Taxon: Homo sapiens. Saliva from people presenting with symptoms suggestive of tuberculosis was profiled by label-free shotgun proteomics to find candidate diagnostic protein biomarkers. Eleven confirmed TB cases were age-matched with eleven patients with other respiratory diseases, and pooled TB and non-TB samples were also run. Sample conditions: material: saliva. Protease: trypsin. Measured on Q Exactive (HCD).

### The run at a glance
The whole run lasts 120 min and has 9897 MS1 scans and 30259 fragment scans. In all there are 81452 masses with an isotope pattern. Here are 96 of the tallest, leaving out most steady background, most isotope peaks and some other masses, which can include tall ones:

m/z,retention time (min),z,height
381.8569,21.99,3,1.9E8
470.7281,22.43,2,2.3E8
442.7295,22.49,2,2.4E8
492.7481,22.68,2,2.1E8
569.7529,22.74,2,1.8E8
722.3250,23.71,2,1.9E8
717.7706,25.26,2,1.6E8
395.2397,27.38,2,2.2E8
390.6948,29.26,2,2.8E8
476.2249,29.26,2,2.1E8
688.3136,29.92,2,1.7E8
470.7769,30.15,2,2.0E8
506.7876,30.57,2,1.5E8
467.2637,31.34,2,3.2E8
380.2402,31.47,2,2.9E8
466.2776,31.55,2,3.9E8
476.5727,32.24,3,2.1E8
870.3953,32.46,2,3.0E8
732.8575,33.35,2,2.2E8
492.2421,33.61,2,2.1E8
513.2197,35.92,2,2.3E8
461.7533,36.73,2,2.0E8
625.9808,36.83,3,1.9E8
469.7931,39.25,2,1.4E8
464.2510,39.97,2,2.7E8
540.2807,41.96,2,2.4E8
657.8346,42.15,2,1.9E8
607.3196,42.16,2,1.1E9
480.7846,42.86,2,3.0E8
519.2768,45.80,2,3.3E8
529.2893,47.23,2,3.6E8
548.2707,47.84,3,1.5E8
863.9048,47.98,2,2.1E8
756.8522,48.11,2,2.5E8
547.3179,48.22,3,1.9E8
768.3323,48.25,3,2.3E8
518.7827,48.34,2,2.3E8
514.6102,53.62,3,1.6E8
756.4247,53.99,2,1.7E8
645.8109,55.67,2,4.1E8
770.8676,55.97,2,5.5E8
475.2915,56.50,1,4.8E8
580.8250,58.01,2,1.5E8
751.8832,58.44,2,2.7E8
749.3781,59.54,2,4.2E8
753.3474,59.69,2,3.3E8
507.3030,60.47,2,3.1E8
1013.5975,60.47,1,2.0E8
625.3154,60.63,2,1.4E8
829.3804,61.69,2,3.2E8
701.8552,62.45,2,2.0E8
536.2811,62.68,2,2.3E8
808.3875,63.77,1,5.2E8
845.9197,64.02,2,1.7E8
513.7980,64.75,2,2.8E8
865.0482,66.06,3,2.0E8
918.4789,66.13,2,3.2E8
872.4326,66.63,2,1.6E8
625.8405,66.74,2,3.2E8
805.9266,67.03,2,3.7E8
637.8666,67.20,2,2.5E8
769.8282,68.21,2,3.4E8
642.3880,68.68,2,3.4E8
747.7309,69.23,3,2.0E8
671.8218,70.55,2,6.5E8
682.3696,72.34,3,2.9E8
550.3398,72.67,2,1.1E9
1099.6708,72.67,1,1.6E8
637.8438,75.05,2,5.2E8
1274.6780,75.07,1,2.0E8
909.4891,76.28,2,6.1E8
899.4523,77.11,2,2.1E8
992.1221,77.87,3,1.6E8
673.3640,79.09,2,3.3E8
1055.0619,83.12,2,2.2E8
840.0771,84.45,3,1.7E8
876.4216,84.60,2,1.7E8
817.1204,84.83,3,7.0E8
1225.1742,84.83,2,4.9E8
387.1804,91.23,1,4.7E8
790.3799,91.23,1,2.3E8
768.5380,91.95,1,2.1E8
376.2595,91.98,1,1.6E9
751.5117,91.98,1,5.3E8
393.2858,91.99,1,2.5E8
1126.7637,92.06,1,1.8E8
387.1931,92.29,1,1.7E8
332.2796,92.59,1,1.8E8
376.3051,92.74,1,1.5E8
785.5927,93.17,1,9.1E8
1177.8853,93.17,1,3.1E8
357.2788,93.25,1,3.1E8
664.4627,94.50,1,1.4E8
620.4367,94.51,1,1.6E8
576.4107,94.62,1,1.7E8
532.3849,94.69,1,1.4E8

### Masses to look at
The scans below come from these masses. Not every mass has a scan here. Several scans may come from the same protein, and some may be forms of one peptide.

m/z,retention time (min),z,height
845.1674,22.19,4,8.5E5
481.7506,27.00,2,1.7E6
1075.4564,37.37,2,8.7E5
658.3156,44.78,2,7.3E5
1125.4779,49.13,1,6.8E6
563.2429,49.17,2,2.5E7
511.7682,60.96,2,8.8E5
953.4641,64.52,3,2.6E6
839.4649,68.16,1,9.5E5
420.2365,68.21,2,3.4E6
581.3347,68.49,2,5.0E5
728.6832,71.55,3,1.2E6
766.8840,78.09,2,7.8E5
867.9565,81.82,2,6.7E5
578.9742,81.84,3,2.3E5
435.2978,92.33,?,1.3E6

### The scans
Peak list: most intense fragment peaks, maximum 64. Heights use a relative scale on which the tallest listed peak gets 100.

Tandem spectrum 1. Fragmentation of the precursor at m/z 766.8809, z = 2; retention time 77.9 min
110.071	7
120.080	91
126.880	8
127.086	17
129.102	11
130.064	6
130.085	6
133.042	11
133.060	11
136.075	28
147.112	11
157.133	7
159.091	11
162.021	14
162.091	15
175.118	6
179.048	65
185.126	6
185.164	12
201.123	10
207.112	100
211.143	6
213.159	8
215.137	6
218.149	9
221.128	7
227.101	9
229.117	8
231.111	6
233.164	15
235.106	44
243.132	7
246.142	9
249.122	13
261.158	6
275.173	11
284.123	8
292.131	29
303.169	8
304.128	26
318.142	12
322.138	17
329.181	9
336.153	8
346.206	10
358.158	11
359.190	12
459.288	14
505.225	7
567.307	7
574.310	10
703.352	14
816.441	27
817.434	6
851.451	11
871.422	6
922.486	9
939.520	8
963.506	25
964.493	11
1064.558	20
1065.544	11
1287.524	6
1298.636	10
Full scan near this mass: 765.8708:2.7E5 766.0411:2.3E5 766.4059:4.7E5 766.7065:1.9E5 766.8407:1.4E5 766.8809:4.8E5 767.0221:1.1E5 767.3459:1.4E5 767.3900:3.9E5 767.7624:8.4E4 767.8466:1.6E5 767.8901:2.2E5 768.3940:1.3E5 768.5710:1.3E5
Peaks accounted for:
ion	m/z
immonium F	120.080
y1-H2O	129.102
y1-NH3	130.085
y1	147.112
y2-NH3	201.123
a2	207.112
internal LE-CO	215.137
y2	218.149
internal FT-CO	221.128
internal DL	229.117
internal FT-H2O	231.111
internal FL-CO	233.164
b2	235.106
internal LE	243.132
internal FT	249.122
internal FL	261.158
b3-H2O	304.128
internal SFT-H2O	318.142
b3	322.138
y3-NH3	329.181
internal SFT	336.153
y3	346.206
internal LED	358.158
y4	459.288
internal FLED	505.225
y5	574.310
y6	703.352
y7	816.441
y8	963.506
y9	1064.558
y11	1298.636
Candidates, best first: {"SFSFTFLEDLQAK": "90%"}
Protein: Serpin B13 (SERPINB13, Q9UIV8)

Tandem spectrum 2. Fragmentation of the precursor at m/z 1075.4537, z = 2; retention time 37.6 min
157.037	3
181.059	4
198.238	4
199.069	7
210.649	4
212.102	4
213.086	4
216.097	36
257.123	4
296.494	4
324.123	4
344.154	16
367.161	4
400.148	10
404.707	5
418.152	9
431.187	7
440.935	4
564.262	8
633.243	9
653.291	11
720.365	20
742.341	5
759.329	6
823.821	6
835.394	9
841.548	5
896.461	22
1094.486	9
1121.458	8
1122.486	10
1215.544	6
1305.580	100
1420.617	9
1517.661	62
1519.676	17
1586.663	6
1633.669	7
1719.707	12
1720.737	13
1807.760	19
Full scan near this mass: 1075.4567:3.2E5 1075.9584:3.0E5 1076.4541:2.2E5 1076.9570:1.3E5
Peaks accounted for:
ion	m/z
b2-NH3	199.069
internal PN	212.102
internal DP	213.086
b2	216.097
internal QQ	257.123
b3	344.154
internal QSSD	418.152
b4	431.187
y5	564.262
b6	633.243
y11++	653.291
y6	720.365
y13++	759.329
y7	835.394
y9	1094.486
y11	1305.580
y12	1420.617
y13	1517.661
b14	1586.663
y15	1719.707
Candidates, best first: {"SQQSSDPDPNC(+57.02)VDRPVEGY": "99%"}
Protein: Lactotransferrin (LTF, P02788)

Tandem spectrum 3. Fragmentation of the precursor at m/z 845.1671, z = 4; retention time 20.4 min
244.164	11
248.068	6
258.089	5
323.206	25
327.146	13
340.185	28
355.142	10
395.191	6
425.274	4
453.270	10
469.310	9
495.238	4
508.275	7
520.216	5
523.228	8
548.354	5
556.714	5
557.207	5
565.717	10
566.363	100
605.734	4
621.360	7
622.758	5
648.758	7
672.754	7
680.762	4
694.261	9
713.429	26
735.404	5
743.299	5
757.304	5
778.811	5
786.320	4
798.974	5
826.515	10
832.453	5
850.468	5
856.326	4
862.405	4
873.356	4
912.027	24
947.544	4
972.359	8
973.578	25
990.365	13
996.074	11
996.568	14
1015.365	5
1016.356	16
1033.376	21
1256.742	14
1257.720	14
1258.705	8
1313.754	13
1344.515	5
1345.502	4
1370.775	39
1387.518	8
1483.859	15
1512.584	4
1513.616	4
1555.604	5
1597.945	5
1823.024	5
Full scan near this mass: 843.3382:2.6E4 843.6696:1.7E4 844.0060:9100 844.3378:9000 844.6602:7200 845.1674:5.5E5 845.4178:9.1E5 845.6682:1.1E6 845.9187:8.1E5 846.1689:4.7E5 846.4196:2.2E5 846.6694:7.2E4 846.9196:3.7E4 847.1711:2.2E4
Peaks accounted for:
ion	m/z
y2	244.164
b2	248.068
internal C(+57.02)P	258.089
internal PPK	323.206
internal PEL	340.185
internal C(+57.02)PP	355.142
internal PAPE	395.191
internal PELL	453.270
y4	469.310
internal PAPEL	508.275
internal PPC(+57.02)PA	523.228
b9-H2O++	556.714
b9-NH3++	557.207
b9++	565.717
y5	566.363
b10-NH3++	605.734
internal PAPELL	621.360
b11++	694.261
y6	713.429
y15++	798.974
y7	826.515
b7-NH3	856.326
b7	873.356
y17++	912.027
y18++	947.544
y8	973.578
y19++	996.074
y19++ 13C	996.568
b8-H2O	1015.365
b8-NH3	1016.356
b8	1033.376
y11	1256.742
y12	1313.754
y13	1370.775
b11	1387.518
y14	1483.859
b13	1555.604
y17	1823.024
Candidates, best first: {"SC(+57.02)DK(+43.01)THTC(+57.02)PPC(+57.02)PAPELLGGPSVFLFPPKPK": "85%"}
Protein: Immunoglobulin gamma-1 heavy chain (P0DOX5) (or a close relative)

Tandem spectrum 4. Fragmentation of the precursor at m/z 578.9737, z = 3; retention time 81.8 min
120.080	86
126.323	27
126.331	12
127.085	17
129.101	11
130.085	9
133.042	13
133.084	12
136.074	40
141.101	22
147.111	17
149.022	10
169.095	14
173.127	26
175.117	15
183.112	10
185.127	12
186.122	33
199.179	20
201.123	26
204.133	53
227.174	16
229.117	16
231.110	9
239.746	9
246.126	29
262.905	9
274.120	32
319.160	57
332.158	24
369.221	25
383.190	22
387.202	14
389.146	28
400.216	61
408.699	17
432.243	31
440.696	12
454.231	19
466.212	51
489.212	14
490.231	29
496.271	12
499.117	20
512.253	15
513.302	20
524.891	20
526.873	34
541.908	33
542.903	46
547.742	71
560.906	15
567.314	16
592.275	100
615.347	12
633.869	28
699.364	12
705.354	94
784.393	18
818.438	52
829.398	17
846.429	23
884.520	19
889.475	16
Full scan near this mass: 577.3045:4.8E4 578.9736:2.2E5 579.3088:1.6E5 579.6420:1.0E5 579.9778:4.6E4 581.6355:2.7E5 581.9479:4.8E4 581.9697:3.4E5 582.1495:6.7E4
Peaks accounted for:
ion	m/z
immonium F	120.080
y1-H2O	129.101
y1-NH3	130.085
immonium C(cam)	133.042
y1	147.111
internal LA	185.127
y2-H2O	186.122
internal LL-CO	199.179
a2	201.123
y2	204.133
internal LL	227.174
b2	229.117
internal LC(+57.02)-CO	246.126
internal LC(+57.02)	274.120
y3	319.160
b3-NH3	383.190
internal LLC(+57.02)	387.202
internal C(+57.02)LD	389.146
b3	400.216
y4	432.243
b4-NH3	496.271
b4	513.302
b5-NH3	567.314
y5	592.275
b6	699.364
y6	705.354
y7	818.438
b7-NH3	829.398
b7	846.429
y8	889.475
Candidates, best first: {"DLK(+43.01)LADFALLC(+57.02)LDGK": "90%"}
Protein: Lactotransferrin (LTF, P02788)

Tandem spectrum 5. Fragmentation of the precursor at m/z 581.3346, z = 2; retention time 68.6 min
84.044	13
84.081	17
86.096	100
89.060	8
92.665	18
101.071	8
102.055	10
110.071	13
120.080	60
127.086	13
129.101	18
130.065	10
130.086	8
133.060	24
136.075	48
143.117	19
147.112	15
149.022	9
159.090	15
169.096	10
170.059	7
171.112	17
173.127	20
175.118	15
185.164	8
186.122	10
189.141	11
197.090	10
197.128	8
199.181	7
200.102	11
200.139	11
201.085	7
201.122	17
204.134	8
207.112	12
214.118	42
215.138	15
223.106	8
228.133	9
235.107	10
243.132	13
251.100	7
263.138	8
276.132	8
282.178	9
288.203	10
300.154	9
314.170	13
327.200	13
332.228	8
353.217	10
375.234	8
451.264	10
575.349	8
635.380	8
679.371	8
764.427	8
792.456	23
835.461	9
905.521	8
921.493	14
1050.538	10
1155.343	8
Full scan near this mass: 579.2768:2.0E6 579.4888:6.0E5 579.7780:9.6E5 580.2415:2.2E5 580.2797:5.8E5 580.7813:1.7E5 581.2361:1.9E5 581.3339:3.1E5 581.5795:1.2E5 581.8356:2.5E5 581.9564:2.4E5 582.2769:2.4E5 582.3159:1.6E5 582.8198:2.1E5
Peaks accounted for:
ion	m/z
immonium E-H2O	84.044
immonium K-NH3	84.081
immonium L/I	86.096
immonium E	102.055
immonium F	120.080
y1-H2O	129.101
y1-NH3	130.086
y1	147.112
a2	186.122
b2-NH3	197.090
y2	204.134
b2	214.118
internal LAE	314.170
b3	327.200
y3	375.234
y5	635.380
y6	764.427
y7	835.461
Candidates, best first: {"VNLAELFK(+43.01)GK": "85%"}
Protein: Peroxiredoxin-5, mitochondrial (PRDX5, P30044)

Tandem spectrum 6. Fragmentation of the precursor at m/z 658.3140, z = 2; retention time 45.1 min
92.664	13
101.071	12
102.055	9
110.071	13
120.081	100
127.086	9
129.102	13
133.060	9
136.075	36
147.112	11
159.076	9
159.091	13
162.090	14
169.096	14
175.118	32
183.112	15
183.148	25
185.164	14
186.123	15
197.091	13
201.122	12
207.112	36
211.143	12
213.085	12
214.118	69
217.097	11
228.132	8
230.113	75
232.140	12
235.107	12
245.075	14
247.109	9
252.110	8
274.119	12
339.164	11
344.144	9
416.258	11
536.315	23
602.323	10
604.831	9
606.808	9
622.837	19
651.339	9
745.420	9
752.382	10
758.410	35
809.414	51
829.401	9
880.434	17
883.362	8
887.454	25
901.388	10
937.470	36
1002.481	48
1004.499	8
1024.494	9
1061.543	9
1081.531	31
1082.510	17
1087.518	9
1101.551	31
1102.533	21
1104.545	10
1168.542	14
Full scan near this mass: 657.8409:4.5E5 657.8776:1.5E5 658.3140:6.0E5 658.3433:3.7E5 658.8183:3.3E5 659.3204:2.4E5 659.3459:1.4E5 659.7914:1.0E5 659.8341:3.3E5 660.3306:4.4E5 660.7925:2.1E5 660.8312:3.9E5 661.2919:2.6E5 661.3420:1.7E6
Peaks accounted for:
ion	m/z
immonium F	120.081
y1-H2O	129.102
y1	147.112
a2	207.112
b2-H2O	217.097
internal AGT	230.113
b2	235.107
b3-H2O	274.119
y4	536.315
y5	651.339
y6	752.382
y7	809.414
y8	880.434
y9	937.470
y10	1024.494
y11	1081.531
y12	1168.542
Candidates, best first: {"FSGSGAGTDFT(+27.99)LK": "85%"}
Protein: Probable non-functional immunoglobulin kappa variable 2D-24 (IGKV2D-24, A0A075B6R9) (or a close relative)

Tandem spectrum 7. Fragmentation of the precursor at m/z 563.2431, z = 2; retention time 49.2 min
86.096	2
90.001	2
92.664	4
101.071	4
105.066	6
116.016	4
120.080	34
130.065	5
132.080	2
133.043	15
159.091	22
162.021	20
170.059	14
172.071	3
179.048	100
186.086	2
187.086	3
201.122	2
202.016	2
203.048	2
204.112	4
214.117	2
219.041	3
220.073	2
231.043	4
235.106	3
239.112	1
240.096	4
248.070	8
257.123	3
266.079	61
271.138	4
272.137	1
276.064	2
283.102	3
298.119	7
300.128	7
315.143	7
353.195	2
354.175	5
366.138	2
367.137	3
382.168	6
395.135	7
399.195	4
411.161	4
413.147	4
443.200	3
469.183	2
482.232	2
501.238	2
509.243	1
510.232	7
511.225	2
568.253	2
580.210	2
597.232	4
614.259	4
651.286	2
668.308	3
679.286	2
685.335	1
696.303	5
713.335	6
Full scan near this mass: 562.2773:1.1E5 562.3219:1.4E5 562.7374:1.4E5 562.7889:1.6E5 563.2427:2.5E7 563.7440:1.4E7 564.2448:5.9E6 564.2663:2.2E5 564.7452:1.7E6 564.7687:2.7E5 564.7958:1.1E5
Peaks accounted for:
ion	m/z
immonium Q	101.071
immonium F	120.080
immonium C(cam)	133.043
immonium W	159.091
internal GN	172.071
y1	179.048
internal QG	186.086
internal NV	214.117
internal FS	235.106
y2-H2O	248.070
internal QQ	257.123
y2	266.079
internal GNV	271.138
b2-NH3	298.119
internal QGN	300.128
b2	315.143
y3-H2O	395.135
internal QGNV	399.195
y3	413.147
b3	443.200
b5-NH3	597.232
b5	614.259
a6	685.335
b6-NH3	696.303
b6	713.335
Candidates, best first: {"WQQGNVFSC(+57.02)": "99%"}
Protein: Immunoglobulin gamma-1 heavy chain (P0DOX5) (or a close relative)

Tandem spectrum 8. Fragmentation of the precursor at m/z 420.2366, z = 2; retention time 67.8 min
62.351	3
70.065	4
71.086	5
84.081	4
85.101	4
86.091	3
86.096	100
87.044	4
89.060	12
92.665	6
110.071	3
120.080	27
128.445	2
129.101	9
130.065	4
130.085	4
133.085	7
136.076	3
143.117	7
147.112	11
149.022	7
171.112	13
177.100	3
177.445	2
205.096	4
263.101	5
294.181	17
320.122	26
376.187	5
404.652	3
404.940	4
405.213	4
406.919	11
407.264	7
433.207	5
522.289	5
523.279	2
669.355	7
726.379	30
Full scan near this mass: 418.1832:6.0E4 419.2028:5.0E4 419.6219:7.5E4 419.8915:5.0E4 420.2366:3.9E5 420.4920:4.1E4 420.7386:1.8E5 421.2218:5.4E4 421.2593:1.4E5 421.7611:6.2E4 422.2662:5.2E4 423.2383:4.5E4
Peaks accounted for:
ion	m/z
immonium K-NH3	84.081
immonium L/I	86.096
immonium F	120.080
y1-H2O	129.101
y1-NH3	130.085
a2	143.117
y1	147.112
b2	171.112
internal GF-CO	177.100
internal GF	205.096
internal FD	263.101
y2	294.181
internal GFD	320.122
internal FDL	376.187
a4	405.213
y3	407.264
b4	433.207
y4	522.289
y5	669.355
y6	726.379
Candidates, best first: {"LGFDLFK": "99%"}
Protein: Serpin B13 (SERPINB13, Q9UIV8)

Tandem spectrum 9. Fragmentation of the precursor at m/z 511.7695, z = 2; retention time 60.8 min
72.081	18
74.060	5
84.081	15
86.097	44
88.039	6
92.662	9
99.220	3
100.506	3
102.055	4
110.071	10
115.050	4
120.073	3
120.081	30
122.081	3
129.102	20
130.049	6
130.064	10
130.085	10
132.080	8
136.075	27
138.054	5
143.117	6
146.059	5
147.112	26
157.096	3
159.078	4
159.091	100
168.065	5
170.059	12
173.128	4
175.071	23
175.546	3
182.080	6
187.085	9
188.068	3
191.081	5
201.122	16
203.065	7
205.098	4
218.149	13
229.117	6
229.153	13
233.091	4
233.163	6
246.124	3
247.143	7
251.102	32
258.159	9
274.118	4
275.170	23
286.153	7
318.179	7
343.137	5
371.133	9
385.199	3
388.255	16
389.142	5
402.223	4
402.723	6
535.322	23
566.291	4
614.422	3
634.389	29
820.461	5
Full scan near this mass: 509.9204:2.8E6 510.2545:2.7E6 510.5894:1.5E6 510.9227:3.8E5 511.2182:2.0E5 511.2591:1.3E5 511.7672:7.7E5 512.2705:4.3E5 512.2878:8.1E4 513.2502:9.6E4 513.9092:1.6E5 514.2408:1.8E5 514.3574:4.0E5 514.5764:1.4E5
Peaks accounted for:
ion	m/z
immonium V	72.081
immonium K-NH3	84.081
immonium L/I	86.097
a1	88.039
immonium F	120.081
y1-H2O	129.102
y1-NH3	130.085
y1	147.112
immonium W	159.091
a2	175.071
y2-NH3	201.122
b2	203.065
y2	218.149
internal SW-CO	246.124
internal VF	247.143
internal WV-CO	258.159
internal SW	274.118
y3	275.170
internal WV	286.153
internal FIG	318.179
b3-H2O	371.133
y4	388.255
b3	389.142
y7-NH3++	402.223
y5	535.322
y6	634.389
y7	820.461
Candidates, best first: {"DSWVFIGAK": "99%"}
Protein: Protein FAM3D (FAM3D, Q96BQ1)

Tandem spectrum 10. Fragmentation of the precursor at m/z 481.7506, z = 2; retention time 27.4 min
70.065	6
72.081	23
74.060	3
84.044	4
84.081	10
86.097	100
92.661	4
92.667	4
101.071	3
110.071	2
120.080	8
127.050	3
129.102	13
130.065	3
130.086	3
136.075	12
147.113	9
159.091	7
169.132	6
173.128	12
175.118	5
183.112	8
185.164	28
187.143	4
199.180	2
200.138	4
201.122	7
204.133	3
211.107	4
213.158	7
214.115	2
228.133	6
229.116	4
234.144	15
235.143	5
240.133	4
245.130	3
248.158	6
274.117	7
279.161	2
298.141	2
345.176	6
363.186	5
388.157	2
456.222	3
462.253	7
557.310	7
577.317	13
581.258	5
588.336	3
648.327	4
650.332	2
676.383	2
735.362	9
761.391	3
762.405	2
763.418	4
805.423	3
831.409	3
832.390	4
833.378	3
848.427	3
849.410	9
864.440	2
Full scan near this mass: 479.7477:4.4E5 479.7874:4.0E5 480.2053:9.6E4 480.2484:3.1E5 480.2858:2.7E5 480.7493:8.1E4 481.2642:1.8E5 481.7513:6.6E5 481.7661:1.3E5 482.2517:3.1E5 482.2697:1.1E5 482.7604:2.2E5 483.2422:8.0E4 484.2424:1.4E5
Peaks accounted for:
ion	m/z
immonium V	72.081
immonium E-H2O	84.044
immonium K-NH3	84.081
immonium L/I	86.097
y1-H2O	129.102
y1-NH3	130.086
y1	147.113
immonium W	159.091
a2	200.138
internal VE-CO	201.122
b2-NH3	211.107
b2	228.133
internal VE	229.116
y2	234.144
internal SW	274.117
b3-NH3	298.141
y3-H2O	345.176
y3	363.186
internal NSW	388.157
y4	462.253
y5	648.327
y6	735.362
y7-H2O	831.409
y7-NH3	832.390
y7	849.410
Candidates, best first: {"INSWVESK": "99%"}
Protein: Serpin B13 (SERPINB13, Q9UIV8)

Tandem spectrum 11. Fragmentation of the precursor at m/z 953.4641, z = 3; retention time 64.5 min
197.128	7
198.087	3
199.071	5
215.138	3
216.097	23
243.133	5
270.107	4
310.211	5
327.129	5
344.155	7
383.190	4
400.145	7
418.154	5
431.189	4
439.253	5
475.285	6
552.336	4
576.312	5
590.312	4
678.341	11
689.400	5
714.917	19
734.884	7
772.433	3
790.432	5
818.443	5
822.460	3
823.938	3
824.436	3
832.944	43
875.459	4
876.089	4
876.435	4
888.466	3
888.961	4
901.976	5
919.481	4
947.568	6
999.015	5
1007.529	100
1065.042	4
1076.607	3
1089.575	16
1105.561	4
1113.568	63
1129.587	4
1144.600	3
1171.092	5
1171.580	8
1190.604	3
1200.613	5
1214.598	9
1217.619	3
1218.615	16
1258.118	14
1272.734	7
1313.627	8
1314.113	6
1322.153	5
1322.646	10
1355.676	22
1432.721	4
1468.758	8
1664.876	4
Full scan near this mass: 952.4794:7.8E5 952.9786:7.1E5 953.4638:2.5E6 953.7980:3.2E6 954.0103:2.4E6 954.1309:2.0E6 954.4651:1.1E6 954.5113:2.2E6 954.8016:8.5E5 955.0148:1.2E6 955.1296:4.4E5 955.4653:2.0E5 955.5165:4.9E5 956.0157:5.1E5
Relative to scan 2, the neutral mass is about 708.48 Da heavier. Recurring here: scan 2's b2, b3 and b4. Moved by the same mass, divided by the ion's charge: that scan's y5 to 1272.734 (y12 here), y11++ to 1007.529 (y18++ here), y13++ to 1113.568 (y20++ here).
Peaks accounted for:
ion	m/z
internal PV	197.128
b2-H2O	198.087
b2-NH3	199.071
b2	216.097
b3-NH3	327.129
b3	344.155
internal PVEG	383.190
internal QSSD	418.154
b4	431.189
y13++	714.917
y14++	772.433
y16++	901.976
y9	947.568
y18-NH3++	999.015
y18++	1007.529
y19++	1065.042
y10	1076.607
y20++	1113.568
y21++	1171.092
y22++	1214.598
y23++	1258.118
y12	1272.734
y24-NH3++	1313.627
y24++	1322.153
y24++ 13C	1322.646
Candidates, best first: {"SQQSSDPDPNC(+57.02)VDRPVEGYLAVAVVR": "99%"}
Protein: Lactotransferrin (LTF, P02788)
Probable second peptide in the scan: LEPVLHEGLETVDNTLK, charge 2, m/z 954.01; its peaks: b2 243.133, b4 439.253, y4 475.285, b5 552.336, y5 590.312, b6 689.400, y7 790.432, b7 818.443, b8 875.459, y10 1089.575, y11 1218.615, y12 1355.676, b13 1432.721, y13 1468.758, y15 1664.876

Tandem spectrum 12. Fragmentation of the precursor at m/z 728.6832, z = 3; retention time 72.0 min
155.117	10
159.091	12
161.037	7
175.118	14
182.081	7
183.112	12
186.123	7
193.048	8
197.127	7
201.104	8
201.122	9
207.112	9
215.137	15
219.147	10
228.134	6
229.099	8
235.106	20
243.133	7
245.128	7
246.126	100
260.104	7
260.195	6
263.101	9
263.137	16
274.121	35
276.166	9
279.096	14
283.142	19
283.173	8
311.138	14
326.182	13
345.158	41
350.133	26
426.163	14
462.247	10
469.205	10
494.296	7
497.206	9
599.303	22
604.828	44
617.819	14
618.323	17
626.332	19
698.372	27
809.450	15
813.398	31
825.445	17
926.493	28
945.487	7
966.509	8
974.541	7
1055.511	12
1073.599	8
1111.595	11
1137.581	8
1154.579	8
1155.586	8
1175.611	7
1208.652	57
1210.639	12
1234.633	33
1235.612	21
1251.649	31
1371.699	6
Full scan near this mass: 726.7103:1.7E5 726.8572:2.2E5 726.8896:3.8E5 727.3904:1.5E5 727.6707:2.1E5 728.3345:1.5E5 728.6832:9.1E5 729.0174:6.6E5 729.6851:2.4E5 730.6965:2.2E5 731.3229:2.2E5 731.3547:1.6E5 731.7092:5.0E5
Peaks accounted for: none
Candidates, best first: not identified

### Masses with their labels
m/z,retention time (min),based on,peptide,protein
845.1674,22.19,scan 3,SC(+57.02)DK(+43.01)THTC(+57.02)PPC(+57.02)PAPELLGGPSVFLFPPKPK,Immunoglobulin gamma-1 heavy chain (P0DOX5) (or a close relative)
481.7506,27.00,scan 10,INSWVESK,SERPINB13
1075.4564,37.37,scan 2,SQQSSDPDPNC(+57.02)VDRPVEGY,LTF
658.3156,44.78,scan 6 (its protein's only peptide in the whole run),FSGSGAGTDFT(+27.99)LK,IGKV2D-24 (or a close relative) (rests on one peptide)
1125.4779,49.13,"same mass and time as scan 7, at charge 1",WQQGNVFSC(+57.02),Immunoglobulin gamma-1 heavy chain (P0DOX5) (or a close relative)
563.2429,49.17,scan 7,WQQGNVFSC(+57.02),Immunoglobulin gamma-1 heavy chain (P0DOX5) (or a close relative)
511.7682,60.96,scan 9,DSWVFIGAK,FAM3D
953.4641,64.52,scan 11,SQQSSDPDPNC(+57.02)VDRPVEGYLAVAVVR,LTF
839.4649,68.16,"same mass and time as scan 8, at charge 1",LGFDLFK,SERPINB13
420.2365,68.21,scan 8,LGFDLFK,SERPINB13
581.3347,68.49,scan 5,VNLAELFK(+43.01)GK,PRDX5
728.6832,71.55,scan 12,unlabelled,-
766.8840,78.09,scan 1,SFSFTFLEDLQAK,SERPINB13
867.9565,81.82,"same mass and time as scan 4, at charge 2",DLK(+43.01)LADFALLC(+57.02)LDGK,LTF
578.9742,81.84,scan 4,DLK(+43.01)LADFALLC(+57.02)LDGK,LTF
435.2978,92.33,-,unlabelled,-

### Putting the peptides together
- Scans 1, 8 and 10: 3 peptides of Serpin B13 (SERPINB13, Q9UIV8). These scans cover residues 11-17, 148-155 and 219-231 of its 391 residues.
- Scans 2, 4 and 11: 3 peptides of Lactotransferrin (LTF, P02788). These scans cover residues 436-461 and 584-598 of its 710 residues.
- Scans 3 and 7: 2 peptides of Immunoglobulin gamma-1 heavy chain (P0DOX5). These scans cover residues 221-250 and 419-427 of its 449 residues. Each could also come from a close relative.